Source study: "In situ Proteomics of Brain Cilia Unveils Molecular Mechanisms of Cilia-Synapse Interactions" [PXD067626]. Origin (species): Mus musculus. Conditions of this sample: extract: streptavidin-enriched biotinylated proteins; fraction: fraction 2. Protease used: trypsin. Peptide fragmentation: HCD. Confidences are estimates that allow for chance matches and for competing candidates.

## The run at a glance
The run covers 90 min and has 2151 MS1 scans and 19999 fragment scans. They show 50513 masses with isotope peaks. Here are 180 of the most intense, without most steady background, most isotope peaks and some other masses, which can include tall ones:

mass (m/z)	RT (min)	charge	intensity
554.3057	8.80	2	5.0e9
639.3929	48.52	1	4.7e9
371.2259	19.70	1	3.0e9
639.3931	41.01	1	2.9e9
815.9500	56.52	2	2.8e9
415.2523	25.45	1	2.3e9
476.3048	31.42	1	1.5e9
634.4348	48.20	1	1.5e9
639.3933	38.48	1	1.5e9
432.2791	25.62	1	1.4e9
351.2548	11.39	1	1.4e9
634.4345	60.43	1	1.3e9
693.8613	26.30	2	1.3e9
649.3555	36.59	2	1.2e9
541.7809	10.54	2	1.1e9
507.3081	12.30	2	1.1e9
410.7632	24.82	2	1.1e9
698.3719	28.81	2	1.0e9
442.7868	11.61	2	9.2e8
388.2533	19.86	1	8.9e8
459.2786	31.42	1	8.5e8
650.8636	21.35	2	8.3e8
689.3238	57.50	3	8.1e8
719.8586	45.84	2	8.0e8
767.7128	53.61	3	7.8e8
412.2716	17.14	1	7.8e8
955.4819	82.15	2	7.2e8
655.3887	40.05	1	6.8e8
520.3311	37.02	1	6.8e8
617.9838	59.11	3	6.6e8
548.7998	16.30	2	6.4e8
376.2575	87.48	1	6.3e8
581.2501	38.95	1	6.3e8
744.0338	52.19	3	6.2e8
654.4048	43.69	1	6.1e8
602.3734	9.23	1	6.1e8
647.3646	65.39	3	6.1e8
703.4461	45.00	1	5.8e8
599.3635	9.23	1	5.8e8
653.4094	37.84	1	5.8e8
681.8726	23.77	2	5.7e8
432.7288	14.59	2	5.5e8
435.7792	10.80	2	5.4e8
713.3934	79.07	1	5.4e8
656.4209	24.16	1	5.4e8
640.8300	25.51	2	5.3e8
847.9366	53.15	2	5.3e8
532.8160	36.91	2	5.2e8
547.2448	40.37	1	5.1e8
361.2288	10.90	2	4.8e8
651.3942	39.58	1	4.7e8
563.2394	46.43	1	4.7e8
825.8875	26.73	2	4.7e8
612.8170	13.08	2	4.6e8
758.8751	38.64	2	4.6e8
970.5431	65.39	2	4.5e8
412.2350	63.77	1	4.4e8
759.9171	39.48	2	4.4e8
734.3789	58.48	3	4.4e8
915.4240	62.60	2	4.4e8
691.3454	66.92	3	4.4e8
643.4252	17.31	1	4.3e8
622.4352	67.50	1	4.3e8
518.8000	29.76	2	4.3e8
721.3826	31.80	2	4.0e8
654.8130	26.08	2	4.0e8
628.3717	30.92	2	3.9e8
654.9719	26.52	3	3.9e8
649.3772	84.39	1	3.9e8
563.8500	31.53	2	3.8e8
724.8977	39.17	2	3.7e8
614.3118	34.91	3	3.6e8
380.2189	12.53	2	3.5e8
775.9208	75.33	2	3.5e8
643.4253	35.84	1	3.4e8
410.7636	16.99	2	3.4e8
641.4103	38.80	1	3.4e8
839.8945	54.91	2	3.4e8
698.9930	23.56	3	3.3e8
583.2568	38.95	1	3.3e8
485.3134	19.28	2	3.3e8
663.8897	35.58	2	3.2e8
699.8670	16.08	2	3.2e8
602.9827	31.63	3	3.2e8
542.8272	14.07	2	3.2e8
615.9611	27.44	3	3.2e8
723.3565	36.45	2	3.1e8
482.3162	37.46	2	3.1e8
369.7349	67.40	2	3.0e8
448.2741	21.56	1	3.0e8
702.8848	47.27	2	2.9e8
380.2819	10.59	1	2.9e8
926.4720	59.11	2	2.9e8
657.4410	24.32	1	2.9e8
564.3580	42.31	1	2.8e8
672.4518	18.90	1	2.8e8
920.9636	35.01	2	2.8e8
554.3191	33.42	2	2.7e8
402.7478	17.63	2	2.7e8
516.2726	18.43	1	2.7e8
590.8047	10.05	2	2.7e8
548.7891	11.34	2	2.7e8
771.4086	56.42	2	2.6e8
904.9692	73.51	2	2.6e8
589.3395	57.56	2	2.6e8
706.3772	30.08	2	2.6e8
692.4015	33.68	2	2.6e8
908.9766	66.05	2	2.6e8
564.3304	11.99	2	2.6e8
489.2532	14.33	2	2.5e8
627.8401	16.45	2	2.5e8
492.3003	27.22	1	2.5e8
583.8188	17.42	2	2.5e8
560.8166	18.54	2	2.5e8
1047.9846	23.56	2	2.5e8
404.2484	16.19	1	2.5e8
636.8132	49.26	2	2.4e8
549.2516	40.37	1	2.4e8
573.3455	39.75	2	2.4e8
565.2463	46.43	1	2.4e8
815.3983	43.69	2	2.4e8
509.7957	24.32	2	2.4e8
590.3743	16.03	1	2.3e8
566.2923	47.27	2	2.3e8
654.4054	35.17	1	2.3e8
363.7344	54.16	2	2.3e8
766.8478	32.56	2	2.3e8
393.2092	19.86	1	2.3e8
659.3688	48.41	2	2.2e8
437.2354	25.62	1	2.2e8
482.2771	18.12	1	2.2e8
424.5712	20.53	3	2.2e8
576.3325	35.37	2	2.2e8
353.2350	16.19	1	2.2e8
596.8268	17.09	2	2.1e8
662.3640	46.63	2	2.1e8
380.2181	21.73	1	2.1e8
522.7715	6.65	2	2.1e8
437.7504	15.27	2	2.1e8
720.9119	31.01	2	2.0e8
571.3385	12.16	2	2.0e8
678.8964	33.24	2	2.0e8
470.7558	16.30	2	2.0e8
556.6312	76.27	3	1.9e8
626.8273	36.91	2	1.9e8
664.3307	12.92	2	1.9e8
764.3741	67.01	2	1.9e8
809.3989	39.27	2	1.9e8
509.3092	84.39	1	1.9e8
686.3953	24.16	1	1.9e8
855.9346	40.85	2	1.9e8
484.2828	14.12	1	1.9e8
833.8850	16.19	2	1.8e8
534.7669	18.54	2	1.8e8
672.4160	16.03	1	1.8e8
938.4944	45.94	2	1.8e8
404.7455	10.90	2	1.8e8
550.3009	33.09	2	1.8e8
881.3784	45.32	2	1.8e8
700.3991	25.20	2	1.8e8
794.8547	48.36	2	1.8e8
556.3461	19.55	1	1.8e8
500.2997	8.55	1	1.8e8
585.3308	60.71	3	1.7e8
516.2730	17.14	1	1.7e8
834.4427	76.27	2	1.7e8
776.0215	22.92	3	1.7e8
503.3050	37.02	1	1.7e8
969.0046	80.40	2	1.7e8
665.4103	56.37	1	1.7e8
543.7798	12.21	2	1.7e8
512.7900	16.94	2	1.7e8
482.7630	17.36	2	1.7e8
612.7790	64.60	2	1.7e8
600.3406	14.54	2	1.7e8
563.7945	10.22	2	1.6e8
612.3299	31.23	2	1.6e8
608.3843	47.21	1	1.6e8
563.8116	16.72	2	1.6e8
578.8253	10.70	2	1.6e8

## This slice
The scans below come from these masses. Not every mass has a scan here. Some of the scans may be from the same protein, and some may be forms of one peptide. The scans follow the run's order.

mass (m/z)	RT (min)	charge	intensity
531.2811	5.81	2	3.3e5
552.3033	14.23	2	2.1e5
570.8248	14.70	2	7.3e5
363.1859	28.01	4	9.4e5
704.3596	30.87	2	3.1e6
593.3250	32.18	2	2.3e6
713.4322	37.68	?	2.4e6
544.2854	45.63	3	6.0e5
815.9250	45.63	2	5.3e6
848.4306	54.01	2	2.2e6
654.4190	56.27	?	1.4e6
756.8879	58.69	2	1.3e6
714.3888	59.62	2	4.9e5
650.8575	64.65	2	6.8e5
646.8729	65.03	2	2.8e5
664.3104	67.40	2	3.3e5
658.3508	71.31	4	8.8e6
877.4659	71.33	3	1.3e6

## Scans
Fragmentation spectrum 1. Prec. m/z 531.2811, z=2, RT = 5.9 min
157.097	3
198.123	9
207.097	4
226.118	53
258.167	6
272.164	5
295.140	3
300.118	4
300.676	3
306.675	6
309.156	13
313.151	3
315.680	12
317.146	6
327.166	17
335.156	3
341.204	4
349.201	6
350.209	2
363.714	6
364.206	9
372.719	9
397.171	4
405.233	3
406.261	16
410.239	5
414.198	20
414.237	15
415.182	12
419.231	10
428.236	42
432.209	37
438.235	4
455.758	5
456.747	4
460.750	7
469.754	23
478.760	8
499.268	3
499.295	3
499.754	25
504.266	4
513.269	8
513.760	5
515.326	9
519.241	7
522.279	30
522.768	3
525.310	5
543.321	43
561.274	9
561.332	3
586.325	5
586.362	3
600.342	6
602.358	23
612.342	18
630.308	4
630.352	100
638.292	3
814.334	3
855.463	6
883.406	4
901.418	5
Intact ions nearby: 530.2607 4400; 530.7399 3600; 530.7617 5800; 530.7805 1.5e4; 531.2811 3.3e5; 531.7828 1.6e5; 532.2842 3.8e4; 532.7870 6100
What each peak is: 207.097 y2 +TS; 335.156 y3 +Q; 432.209 y4 +P; 519.241 y5 +S; 406.261 b1 +(tmtpro)-T; 543.321 b2 +H; 630.352 b3 +S; 364.206 b4^2 +P; 855.463 b5 +Q; 428.236 b5^2; 478.760 b6^2 +T; 317.146 y3-H2O; 414.198 y4-H2O; 415.182 y4-NH3; 638.292 y6-H2O; 525.310 b2-H2O; 612.342 b3-H2O; 419.231 b5-H2O^2; 469.754 b6-H2O^2; 515.326 a2; 602.358 a3; 522.279 prec-H2O^2; 522.768 prec-NH3^2; 198.123 int(PQ-CO); 226.118 int(PQ); 295.140 int(SPQ-H2O); 309.156 int(PQT-H2O); 313.151 int(SPQ); 327.166 int(PQT)
Ranked matches:
* (tmtpro)-THSPQTS: 99%
Protein: Alanine--tRNA ligase, cytoplasmic (Aars1, Q8BGQ7)

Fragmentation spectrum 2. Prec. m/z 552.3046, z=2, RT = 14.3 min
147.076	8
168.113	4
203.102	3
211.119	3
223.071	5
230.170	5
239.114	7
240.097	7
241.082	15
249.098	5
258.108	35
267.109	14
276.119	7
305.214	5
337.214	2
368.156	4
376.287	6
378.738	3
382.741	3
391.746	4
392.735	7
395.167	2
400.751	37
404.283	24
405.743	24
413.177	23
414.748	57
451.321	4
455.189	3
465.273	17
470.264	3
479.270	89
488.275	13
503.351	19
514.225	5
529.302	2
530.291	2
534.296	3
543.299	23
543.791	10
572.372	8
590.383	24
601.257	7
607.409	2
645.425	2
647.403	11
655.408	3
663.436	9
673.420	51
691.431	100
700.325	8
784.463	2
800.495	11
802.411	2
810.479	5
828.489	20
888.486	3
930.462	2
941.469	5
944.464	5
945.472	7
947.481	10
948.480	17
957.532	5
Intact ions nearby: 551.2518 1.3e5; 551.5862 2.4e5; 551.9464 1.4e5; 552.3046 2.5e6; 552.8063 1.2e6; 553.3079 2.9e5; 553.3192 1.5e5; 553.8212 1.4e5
What each peak is: 147.076 y1 +Q; 276.119 y2 +E; 413.177 y3 +H; 514.225 y4 +T; 601.257 y5 +S; 700.325 y6 +V; 404.283 b1 +(tmtpro)-V; 503.351 b2 +V; 590.383 b3 +S; 691.431 b4 +T; 828.489 b5 +H; 414.748 b5^2; 957.532 b6 +E; 479.270 b6^2; 258.108 y2-H2O; 395.167 y3-H2O; 572.372 b3-H2O; 673.420 b4-H2O; 810.479 b5-H2O; 405.743 b5-H2O^2; 470.264 b6-H2O^2; 376.287 a1; 663.436 a4; 800.495 a5; 543.299 prec-H2O^2; 543.791 prec-NH3^2; 211.119 int(TH-CO); 239.114 int(TH); 249.098 int(HE-H2O); 267.109 int(HE); 368.156 int(THE); 455.189 int(STHE); 305.214 cleaved tag
Ranked matches:
* (tmtpro)-VVSTHEQ: 99%
Protein: Keratin, type I cytoskeletal 14 (Krt14, Q61781) (or a close relative), a common contaminant

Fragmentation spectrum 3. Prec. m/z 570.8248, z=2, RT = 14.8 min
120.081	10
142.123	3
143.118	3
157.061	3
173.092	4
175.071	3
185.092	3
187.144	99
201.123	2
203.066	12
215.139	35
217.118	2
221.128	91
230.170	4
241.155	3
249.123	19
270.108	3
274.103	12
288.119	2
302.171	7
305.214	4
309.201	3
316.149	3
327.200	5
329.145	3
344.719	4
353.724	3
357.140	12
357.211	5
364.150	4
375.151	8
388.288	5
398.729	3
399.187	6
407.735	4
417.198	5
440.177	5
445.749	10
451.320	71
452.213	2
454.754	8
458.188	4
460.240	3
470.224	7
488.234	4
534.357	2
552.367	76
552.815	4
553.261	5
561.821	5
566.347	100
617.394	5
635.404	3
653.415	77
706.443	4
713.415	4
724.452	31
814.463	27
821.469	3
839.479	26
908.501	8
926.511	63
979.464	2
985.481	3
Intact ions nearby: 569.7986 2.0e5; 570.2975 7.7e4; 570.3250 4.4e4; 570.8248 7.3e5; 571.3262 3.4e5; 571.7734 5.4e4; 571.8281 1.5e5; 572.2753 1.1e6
What each peak is: 451.320 y1 +K(tmtpro); 552.367 y2 +T; 653.415 y3 +T; 724.452 y4 +A; 839.479 y5 +D; 926.511 y6 +S; 215.139 b2 +TL; 302.171 b3 +S; 417.198 b4 +D; 488.234 b5 +A; 534.357 y2-H2O; 635.404 y3-H2O; 706.443 y4-H2O; 353.724 y4-H2O^2; 821.469 y5-H2O; 908.501 y6-H2O; 454.754 y6-H2O^2; 399.187 b4-H2O; 470.224 b5-H2O; 187.144 a2; 460.240 a5; 561.821 prec-H2O^2; 173.092 int(AT); 175.071 int(SD-CO); 201.123 int(LS); 203.066 int(SD); 270.108 int(DAT-H2O); 274.103 int(SDA); 288.119 int(DAT); 316.149 int(LSD); 375.151 int(SDAT); 305.214 cleaved tag
Ranked matches:
* TLSDATTK(tmtpro): 99%
Protein: CYFIP-related Rac1 interactor B (Cyrib, Q921M7)

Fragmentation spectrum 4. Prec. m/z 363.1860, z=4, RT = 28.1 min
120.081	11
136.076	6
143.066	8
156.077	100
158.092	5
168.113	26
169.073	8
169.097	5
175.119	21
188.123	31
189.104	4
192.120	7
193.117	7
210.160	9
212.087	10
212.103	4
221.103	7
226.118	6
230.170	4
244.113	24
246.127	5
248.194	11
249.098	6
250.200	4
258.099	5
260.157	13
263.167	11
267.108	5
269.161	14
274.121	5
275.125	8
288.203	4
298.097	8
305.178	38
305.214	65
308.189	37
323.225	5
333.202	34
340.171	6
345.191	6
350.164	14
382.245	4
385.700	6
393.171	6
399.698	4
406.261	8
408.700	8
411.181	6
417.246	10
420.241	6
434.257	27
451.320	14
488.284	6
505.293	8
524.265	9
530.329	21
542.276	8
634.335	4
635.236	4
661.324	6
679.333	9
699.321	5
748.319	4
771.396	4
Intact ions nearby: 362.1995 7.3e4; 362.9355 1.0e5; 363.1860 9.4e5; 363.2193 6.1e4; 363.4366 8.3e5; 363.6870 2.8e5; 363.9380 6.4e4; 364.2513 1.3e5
What each peak is: 156.077 y1 +H; 269.161 y2 +L; 382.245 y3 +L; 542.276 y4 +C(cam); 679.333 y5 +H; 340.171 y5^2; 408.700 y6^2 +H; 434.257 b1 +(tmtpro)-E; 505.293 b2 +A; 634.335 b3 +E; 771.396 b4 +H; 524.265 y4-H2O; 406.261 a1; 411.181 int(HC(cam)L); 305.214 cleaved tag
Ranked matches:
* (tmtpro)-EAEHHC(cam)LLH: 99%
Protein: Palmitoyl-protein thioesterase ABHD10, mitochondrial (Abhd10, Q6PE15)

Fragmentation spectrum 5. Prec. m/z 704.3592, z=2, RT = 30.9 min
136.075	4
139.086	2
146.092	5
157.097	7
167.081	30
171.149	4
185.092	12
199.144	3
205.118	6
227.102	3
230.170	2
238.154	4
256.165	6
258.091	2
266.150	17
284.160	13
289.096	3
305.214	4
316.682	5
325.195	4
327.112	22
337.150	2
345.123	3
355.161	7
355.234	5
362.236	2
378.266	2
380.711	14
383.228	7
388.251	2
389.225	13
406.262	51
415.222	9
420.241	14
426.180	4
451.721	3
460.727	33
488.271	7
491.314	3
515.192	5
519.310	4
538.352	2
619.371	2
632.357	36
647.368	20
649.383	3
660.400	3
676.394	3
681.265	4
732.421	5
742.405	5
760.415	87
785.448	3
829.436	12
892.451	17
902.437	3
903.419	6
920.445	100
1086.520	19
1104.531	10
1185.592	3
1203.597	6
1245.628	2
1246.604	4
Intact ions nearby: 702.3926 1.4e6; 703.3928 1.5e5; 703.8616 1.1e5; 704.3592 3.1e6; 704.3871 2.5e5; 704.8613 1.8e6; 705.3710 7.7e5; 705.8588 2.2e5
What each peak is: 205.118 y2 +VS; 488.271 y5 +PSV; 406.262 b1 +(tmtpro)-T; 632.357 b3 +PE; 760.415 b4 +Q; 920.445 b5 +C(cam); 1104.531 b7 +PS; 1203.597 b8 +V; 742.405 b4-H2O; 902.437 b5-H2O; 903.419 b5-NH3; 1086.520 b7-H2O; 1185.592 b8-H2O; 378.266 a1; 732.421 a4; 892.451 a5; 157.097 int(PS-CO); 167.081 int(PS-H2O); 171.149 int(VV-CO); 185.092 int(PS); 199.144 int(VV); 227.102 int(PE); 258.091 int(C(cam)P); 266.150 int(PSV-H2O); 284.160 int(PSV); 289.096 int(QC(cam)); 327.112 int(C(cam)PS-H2O); 337.150 int(PEQ-H2O); 345.123 int(C(cam)PS); 355.161 int(PEQ); 383.228 int(PSVV); 515.192 int(PEQC(cam)); 305.214 cleaved tag
Ranked matches:
* (tmtpro)-TPEQC(cam)PSVVS: 99%
Protein: 26S proteasome non-ATPase regulatory subunit 1 (Psmd1, Q3TXS7)

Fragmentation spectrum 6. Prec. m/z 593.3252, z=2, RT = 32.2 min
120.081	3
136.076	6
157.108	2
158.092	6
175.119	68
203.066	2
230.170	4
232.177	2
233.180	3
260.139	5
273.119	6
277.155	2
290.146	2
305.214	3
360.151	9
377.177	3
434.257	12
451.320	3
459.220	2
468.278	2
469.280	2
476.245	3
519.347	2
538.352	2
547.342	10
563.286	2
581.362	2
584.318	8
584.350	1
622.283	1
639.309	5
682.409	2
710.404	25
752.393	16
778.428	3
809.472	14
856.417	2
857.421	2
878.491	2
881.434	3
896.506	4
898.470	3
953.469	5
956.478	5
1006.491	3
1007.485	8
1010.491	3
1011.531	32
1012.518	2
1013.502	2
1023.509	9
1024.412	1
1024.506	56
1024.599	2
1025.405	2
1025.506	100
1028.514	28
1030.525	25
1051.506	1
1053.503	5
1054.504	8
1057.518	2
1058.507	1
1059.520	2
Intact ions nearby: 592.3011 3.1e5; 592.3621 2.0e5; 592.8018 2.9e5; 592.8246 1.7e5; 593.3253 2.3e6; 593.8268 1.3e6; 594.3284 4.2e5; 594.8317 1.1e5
What each peak is: 175.119 y1 +R; 290.146 y2 +D; 377.177 y3 +S; 476.245 y4 +V; 639.309 y5 +Y; 752.393 y6 +L; 434.257 b1 +(tmtpro)-E; 547.342 b2 +L; 710.404 b3 +Y; 809.472 b4 +V; 896.506 b5 +S; 1011.531 b6 +D; 157.108 y1-H2O; 158.092 y1-NH3; 273.119 y2-NH3; 360.151 y3-NH3; 459.220 y4-NH3; 622.283 y5-NH3; 878.491 b5-H2O; 519.347 a2; 682.409 a3; 584.318 prec-H2O^2; 203.066 int(SD); 277.155 int(LY); 136.076 Imm-Y; 305.214 cleaved tag
Ranked matches:
* (tmtpro)-ELYVSDR: 99%
Protein: Asparagine--tRNA ligase, cytoplasmic (Nars1, Q8BP47)

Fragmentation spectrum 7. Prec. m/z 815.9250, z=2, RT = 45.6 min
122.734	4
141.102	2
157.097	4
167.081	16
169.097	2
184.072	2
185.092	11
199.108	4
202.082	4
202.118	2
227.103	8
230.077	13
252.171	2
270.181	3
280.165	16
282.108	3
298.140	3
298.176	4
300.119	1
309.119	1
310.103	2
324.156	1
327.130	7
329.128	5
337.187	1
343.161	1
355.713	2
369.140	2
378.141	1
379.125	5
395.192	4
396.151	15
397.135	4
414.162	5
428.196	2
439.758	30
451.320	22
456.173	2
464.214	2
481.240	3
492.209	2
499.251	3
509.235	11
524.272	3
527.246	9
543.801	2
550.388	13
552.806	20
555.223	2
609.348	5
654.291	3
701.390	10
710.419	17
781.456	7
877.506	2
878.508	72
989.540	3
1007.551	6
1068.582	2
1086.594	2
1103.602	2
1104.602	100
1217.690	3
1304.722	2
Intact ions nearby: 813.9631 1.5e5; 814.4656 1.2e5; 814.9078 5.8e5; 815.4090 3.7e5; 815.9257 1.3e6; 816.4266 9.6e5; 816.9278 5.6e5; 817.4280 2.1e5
What each peak is: 451.320 y1 +K(tmtpro); 550.388 y2 +V; 710.419 y3 +C(cam); 781.456 y4 +A; 878.508 y5 +P; 1007.551 y6 +E; 1104.602 y7 +P; 552.806 y7^2; 1217.690 y8 +L; 609.348 y8^2; 1304.722 y9 +S; 701.390 y10^2 +P; 230.077 b2 +ND; 327.130 b3 +P; 414.162 b4 +S; 527.246 b5 +L; 989.540 y6-H2O; 1086.594 y7-H2O; 543.801 y7-H2O^2; 309.119 b3-H2O; 310.103 b3-NH3; 396.151 b4-H2O; 397.135 b4-NH3; 509.235 b5-H2O; 202.082 a2; 499.251 a5; 141.102 int(PA-CO); 157.097 int(PS-CO); 167.081 int(PS-H2O); 169.097 int(PA); 185.092 int(PS); 199.108 int(PE-CO); 227.103 int(PE); 280.165 int(PSL-H2O); 282.108 int(DPS-H2O); 298.140 int(EPA); 298.176 int(PSL); 300.119 int(DPS); 324.156 int(PEP); 329.128 int(PAC(cam)); 395.192 int(PEPA); 428.196 int(PAC(cam)V); 524.272 int(PSLPE); 555.223 int(PEPAC(cam)); 654.291 int(PEPAC(cam)V)
Ranked matches:
* NDPSLPEPAC(cam)VK(tmtpro): 99%
Protein: Asparagine--tRNA ligase, cytoplasmic (Nars1, Q8BP47)

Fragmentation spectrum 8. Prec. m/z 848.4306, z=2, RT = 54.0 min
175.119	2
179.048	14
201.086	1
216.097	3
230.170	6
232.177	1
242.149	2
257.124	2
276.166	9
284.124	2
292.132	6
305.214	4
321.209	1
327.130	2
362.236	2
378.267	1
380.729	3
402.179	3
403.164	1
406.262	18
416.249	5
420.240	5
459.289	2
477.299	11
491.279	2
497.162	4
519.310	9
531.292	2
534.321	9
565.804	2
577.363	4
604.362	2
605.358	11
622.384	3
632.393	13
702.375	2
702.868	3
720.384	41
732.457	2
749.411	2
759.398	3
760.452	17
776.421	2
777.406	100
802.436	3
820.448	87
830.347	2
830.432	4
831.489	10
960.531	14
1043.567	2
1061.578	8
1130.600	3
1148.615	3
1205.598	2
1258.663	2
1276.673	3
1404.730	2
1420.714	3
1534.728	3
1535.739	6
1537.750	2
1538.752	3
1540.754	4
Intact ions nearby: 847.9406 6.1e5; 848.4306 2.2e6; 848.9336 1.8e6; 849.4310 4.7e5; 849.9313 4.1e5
What each peak is: 179.048 y1 +C(cam); 292.132 y2 +L; 420.240 b1 +(tmtpro)-D; 519.310 b2 +V; 632.393 b3 +L; 760.452 b4 +Q; 831.489 b5 +A; 960.531 b6 +E; 1061.578 b7 +T; 1148.615 b8 +S; 1276.673 b9 +Q; 1404.730 b10 +Q; 402.179 y3-H2O; 403.164 y3-NH3; 1043.567 b7-H2O; 1130.600 b8-H2O; 1258.663 b9-H2O; 732.457 a4; 305.214 cleaved tag
Ranked matches:
* (tmtpro)-DVLQAETSQQLC(cam): 99%
Protein: Sorting nexin-6 (Snx6, Q6P8X1)

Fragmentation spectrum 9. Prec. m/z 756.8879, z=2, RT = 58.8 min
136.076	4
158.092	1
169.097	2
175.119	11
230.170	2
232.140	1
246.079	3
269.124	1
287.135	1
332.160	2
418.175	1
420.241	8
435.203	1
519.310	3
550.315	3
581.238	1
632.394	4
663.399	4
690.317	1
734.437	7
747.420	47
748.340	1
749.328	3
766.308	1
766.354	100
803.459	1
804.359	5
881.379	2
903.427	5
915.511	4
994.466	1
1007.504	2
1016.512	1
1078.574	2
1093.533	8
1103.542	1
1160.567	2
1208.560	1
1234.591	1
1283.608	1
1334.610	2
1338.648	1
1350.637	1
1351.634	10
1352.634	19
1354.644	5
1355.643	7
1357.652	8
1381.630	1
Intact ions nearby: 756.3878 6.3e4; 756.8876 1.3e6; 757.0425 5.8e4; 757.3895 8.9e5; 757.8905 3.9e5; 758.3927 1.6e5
What each peak is: 175.119 y1 +R; 435.203 y3 +ME; 766.354 y6 +PAY; 881.379 y7 +D; 994.466 y8 +L; 1093.533 y9 +V; 420.241 b1 +(tmtpro)-D; 519.310 b2 +V; 632.394 b3 +L; 747.420 b4 +D; 915.511 b6 +PA; 1078.574 b7 +Y; 1338.648 b9 +ME; 158.092 y1-NH3; 287.135 y2-NH3; 418.175 y3-NH3; 581.238 y4-NH3; 748.340 y6-H2O; 749.328 y6-NH3; 169.097 int(PA); 332.160 int(PAY); 136.076 Imm-Y
Ranked matches:
* (tmtpro)-DVLDPAYMER: 99%
Protein: Nondiscriminating glutamyl-tRNA synthetase EARS2, mitochondrial (Ears2, Q9CXJ1)

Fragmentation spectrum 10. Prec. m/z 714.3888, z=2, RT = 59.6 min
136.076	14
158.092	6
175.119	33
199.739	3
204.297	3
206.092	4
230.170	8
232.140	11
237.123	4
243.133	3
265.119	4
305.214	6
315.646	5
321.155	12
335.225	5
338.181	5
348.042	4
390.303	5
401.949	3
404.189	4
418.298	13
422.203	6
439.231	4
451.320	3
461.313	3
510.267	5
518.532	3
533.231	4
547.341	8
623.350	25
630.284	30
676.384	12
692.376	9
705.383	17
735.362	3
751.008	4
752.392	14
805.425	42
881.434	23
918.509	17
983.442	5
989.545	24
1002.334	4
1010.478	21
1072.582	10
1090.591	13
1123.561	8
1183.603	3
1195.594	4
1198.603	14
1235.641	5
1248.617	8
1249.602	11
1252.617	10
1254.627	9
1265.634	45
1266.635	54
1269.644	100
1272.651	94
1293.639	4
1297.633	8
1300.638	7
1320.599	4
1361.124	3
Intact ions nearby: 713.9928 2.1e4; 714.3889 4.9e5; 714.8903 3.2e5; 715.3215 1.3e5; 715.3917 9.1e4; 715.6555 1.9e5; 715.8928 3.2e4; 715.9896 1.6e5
What each peak is: 175.119 y1 +R; 338.181 y2 +Y; 439.231 y3 +T; 510.267 y4 +A; 623.350 y5 +I; 752.392 y6 +E; 881.434 y7 +Q(deam); 1010.478 y8 +E; 418.298 b1 +(tmtpro)-L; 547.341 b2 +E; 676.384 b3 +Q(deam); 805.425 b4 +E; 918.509 b5 +I; 989.545 b6 +A; 1090.591 b7 +T; 158.092 y1-NH3; 321.155 y2-NH3; 422.203 y3-NH3; 735.362 y6-NH3; 1072.582 b7-H2O; 1235.641 b8-H2O; 390.303 a1; 705.383 prec-H2O^2; 136.076 Imm-Y; 305.214 cleaved tag
Ranked matches:
* (tmtpro)-LEQ(deam)EIATYR: 99%
Protein: Keratin, type I cytoskeletal 14 (Krt14, Q61781) (or a close relative), a common contaminant

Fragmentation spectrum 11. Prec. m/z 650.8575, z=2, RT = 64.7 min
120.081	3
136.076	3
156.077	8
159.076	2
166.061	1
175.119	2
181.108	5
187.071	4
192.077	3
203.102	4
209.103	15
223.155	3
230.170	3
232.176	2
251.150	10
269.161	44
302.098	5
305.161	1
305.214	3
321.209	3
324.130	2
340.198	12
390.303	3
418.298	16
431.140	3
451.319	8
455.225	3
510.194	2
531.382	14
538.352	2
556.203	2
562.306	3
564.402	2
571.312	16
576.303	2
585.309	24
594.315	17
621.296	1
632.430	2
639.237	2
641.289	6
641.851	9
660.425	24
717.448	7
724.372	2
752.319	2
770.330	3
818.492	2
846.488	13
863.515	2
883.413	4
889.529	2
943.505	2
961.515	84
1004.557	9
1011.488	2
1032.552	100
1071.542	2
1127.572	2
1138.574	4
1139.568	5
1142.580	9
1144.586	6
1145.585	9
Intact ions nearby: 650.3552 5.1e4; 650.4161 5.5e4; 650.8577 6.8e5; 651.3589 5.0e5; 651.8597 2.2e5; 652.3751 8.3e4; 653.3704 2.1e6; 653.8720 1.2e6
What each peak is: 269.161 y2 +HL; 340.198 y3 +A; 455.225 y4 +D; 641.289 y6 +GE; 770.330 y7 +E; 883.413 y8 +L; 418.298 b1 +(tmtpro)-L; 531.382 b2 +L; 660.425 b3 +E; 717.448 b4 +G; 846.488 b5 +E; 961.515 b6 +D; 1032.552 b7 +A; 585.309 b8^2 +H; 251.150 y2-H2O; 752.319 y7-H2O; 943.505 b6-H2O; 576.303 b8-H2O^2; 390.303 a1; 632.430 a3; 818.492 a5; 1004.557 a7; 641.851 prec-H2O^2; 159.076 int(EG-CO); 181.108 int(AH-CO); 187.071 int(EG); 209.103 int(AH); 302.098 int(GED); 324.130 int(DAH); 431.140 int(EGED); 305.214 cleaved tag
Ranked matches:
* (tmtpro)-LLEGEDAHL: 99%
Protein: Keratin, type I cytoskeletal 14 (Krt14, Q61781) (or a close relative), a common contaminant

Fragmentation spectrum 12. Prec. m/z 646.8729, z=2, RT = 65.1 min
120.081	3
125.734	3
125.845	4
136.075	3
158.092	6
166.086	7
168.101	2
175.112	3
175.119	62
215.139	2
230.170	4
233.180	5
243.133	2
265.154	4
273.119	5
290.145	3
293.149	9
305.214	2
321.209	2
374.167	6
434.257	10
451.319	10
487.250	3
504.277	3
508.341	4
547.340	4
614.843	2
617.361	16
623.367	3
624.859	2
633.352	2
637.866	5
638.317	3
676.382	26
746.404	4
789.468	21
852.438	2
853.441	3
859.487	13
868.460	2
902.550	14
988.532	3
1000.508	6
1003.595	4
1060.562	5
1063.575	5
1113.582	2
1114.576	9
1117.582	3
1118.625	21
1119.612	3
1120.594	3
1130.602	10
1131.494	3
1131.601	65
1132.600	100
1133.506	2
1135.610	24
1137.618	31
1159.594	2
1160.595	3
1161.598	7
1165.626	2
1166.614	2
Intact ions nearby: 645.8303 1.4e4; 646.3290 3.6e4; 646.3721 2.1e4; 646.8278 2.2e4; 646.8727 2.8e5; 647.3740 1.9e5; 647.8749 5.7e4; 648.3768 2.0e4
What each peak is: 175.119 y1 +R; 504.277 y4 +LSE; 617.361 y5 +L; 746.404 y6 +E; 547.340 b2 +(tmtpro)-LE; 676.382 b3 +E; 789.468 b4 +L; 902.550 b5 +L; 1118.625 b7 +SE; 158.092 y1-NH3; 374.167 y3-NH3; 487.250 y4-NH3; 637.866 prec-H2O^2; 305.214 cleaved tag
Ranked matches:
* (tmtpro)-LEELLSER: 70%
* (tmtpro)-ELELLSER: 25%
Protein: Protein PTHB1 (Bbs9, Q811G0), if the peptide is right

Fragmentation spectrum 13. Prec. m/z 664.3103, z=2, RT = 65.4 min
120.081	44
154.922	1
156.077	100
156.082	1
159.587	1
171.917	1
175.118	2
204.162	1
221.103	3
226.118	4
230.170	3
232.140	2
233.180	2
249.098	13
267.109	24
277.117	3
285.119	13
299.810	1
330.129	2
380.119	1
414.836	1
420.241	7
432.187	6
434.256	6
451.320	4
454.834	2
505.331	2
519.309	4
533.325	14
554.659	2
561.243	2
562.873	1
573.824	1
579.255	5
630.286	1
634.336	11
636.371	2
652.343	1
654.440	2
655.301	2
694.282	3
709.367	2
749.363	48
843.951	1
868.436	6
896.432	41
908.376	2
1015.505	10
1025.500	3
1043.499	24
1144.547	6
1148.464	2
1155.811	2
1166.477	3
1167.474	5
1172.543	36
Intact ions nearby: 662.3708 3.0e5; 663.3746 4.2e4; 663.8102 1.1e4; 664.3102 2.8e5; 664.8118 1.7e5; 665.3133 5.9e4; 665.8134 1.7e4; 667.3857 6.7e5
What each peak is: 156.077 y1 +H; 285.119 y2 +E; 432.187 y3 +F; 579.255 y4 +F; 694.282 y5 +D; 908.376 y7 +VD; 420.241 b1 +(tmtpro)-D; 519.309 b2 +V; 634.336 b3 +D; 749.363 b4 +D; 896.432 b5 +F; 1043.499 b6 +F; 1172.543 b7 +E; 267.109 y2-H2O; 561.243 y4-H2O; 868.436 a5; 1015.505 a6; 1144.547 a7; 655.301 prec-H2O^2; 277.117 int(FE); 330.129 int(VDD); 120.081 Imm-F
Ranked matches:
* (tmtpro)-DVDDFFEH: 99%
Protein: Sorting nexin-6 (Snx6, Q6P8X1)

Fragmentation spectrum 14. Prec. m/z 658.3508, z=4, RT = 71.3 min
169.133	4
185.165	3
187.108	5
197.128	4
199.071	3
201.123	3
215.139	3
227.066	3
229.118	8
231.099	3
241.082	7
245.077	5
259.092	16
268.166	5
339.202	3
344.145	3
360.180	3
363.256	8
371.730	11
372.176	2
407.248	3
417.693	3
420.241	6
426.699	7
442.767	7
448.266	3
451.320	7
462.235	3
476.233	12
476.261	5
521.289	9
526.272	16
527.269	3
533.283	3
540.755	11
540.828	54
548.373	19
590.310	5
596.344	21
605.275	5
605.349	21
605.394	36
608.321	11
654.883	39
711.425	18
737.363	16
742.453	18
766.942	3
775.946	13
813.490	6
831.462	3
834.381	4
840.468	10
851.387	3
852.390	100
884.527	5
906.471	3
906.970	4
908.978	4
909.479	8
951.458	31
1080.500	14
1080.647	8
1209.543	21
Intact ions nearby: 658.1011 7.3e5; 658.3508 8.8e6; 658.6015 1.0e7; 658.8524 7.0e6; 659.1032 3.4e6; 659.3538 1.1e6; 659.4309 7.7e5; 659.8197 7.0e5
What each peak is: 451.320 y1 +K(tmtpro); 548.373 y2 +P; 605.394 y3 +G; 742.453 y4 +H; 371.730 y4^2; 813.490 y5 +A; 407.248 y5^2; 884.527 y6 +A; 442.767 y6^2; 1080.647 y8 +PV; 540.828 y8^2; 605.349 y9^2 +E; 654.883 y10^2 +V; 711.425 y11^2 +L; 775.946 y12^2 +E; 840.468 y13^2 +E; 420.241 b1 +(tmtpro)-D; 521.289 b2 +T; 608.321 b3 +S; 737.363 b4 +E; 852.390 b5 +D; 951.458 b6 +V; 1080.500 b7 +E; 1209.543 b8 +E; 596.344 y9-H2O^2; 766.942 y12-H2O^2; 831.462 y13-H2O^2; 590.310 b3-H2O; 834.381 b5-H2O; 169.133 int(PV-CO); 197.128 int(PV); 201.123 int(VE-CO); 227.066 int(ED-H2O); 229.118 int(VE); 231.099 int(EE-CO); 241.082 int(EE-H2O); 245.077 int(ED); 259.092 int(EE); 268.166 int(PVA); 339.202 int(PVAA); 344.145 int(EDV); 372.176 int(EEL); 476.261 int(PVAAH); 533.283 int(PVAAHG)
Ranked matches:
* (tmtpro)-DTSEDVEELVEPVAAHGPK(tmtpro): 99%
Protein: 26S proteasome non-ATPase regulatory subunit 1 (Psmd1, Q3TXS7)

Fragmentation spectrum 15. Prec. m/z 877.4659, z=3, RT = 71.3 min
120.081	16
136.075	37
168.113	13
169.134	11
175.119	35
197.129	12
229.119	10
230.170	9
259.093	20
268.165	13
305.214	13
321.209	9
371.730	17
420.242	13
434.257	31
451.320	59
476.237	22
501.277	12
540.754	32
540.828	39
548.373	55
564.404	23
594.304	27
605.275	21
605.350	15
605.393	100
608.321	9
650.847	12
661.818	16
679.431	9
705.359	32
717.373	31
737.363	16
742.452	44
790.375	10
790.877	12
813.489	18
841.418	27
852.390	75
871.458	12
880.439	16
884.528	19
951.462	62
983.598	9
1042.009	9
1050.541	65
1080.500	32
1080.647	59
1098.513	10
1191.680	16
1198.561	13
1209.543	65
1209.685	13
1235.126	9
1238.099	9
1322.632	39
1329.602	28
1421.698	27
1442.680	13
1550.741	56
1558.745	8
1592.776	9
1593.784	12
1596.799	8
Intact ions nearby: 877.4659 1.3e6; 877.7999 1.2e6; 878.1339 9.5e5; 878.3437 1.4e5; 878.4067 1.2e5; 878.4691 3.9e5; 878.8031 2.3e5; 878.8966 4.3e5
Same neutral mass as scan 14, in a different charge state and at about the same time. Shared peaks include that scan's y3, y4, y4^2, y5, y6, y8, y8^2 and y9^2.
What each peak is: 451.320 y1 +K(tmtpro); 548.373 y2 +P; 605.393 y3 +G; 742.452 y4 +H; 371.730 y4^2; 813.489 y5 +A; 884.528 y6 +A; 983.598 y7 +V; 1080.647 y8 +P; 540.828 y8^2; 1209.685 y9 +E; 605.350 y9^2; 420.242 b1 +(tmtpro)-D; 608.321 b3 +TS; 737.363 b4 +E; 852.390 b5 +D; 951.462 b6 +V; 1080.500 b7 +E; 1209.543 b8 +E; 1322.632 b9 +L; 1421.698 b10 +V; 1550.741 b11 +E; 1042.009 b17^2; 434.257 y6-NH3^2; 1191.680 y9-H2O; 871.458 prec-H2O^3; 169.134 int(PV-CO); 197.129 int(PV); 229.119 int(VE); 259.093 int(EE); 268.165 int(PVA); 305.214 cleaved tag
Ranked matches:
* (tmtpro)-DTSEDVEELVEPVAAHGPK(tmtpro): 99%
Protein: 26S proteasome non-ATPase regulatory subunit 1 (Psmd1, Q3TXS7)

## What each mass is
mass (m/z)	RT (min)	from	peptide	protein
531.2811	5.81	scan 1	(tmtpro)-THSPQTS	Aars1
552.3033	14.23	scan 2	(tmtpro)-VVSTHEQ	Krt14 (or a close relative), a contaminant
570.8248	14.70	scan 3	TLSDATTK(tmtpro)	Cyrib
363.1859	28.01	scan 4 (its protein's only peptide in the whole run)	(tmtpro)-EAEHHC(cam)LLH	Abhd10 (rests on one peptide)
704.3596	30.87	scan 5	(tmtpro)-TPEQC(cam)PSVVS	Psmd1
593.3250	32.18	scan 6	(tmtpro)-ELYVSDR	Nars1
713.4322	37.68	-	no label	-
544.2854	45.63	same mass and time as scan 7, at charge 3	NDPSLPEPAC(cam)VK(tmtpro)	Nars1
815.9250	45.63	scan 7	NDPSLPEPAC(cam)VK(tmtpro)	Nars1
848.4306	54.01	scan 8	(tmtpro)-DVLQAETSQQLC(cam)	Snx6
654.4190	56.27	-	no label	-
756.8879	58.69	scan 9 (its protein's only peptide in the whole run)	(tmtpro)-DVLDPAYMER	Ears2 (rests on one peptide)
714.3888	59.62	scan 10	(tmtpro)-LEQ(deam)EIATYR	Krt14 (or a close relative), a contaminant
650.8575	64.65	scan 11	(tmtpro)-LLEGEDAHL	Krt14 (or a close relative), a contaminant
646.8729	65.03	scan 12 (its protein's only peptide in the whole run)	(tmtpro)-LEELLSER (uncertain)	Bbs9, if the peptide is right (rests on one peptide)
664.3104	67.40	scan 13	(tmtpro)-DVDDFFEH	Snx6
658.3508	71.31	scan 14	(tmtpro)-DTSEDVEELVEPVAAHGPK(tmtpro)	Psmd1
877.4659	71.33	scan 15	(tmtpro)-DTSEDVEELVEPVAAHGPK(tmtpro)	Psmd1

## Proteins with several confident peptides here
- Scans 2, 10 and 11: 3 peptides of Keratin, type I cytoskeletal 14 (Krt14, Q61781), a common contaminant. These scans cover residues 414-422, 424-432 and 472-478 of its 484 residues. 2 of the peptides could also come from a close relative.
- Scans 5, 14 and 15: 2 peptides of 26S proteasome non-ATPase regulatory subunit 1 (Psmd1, Q3TXS7). These scans cover residues 629-638 and 916-934 of its 953 residues.
- Scans 6 and 7: 2 peptides of Asparagine--tRNA ligase, cytoplasmic (Nars1, Q8BP47). These scans cover residues 16-22 and 116-127 of its 559 residues.
- Scans 8 and 13: 2 peptides of Sorting nexin-6 (Snx6, Q6P8X1). These scans cover residues 205-212 and 336-347 of its 406 residues.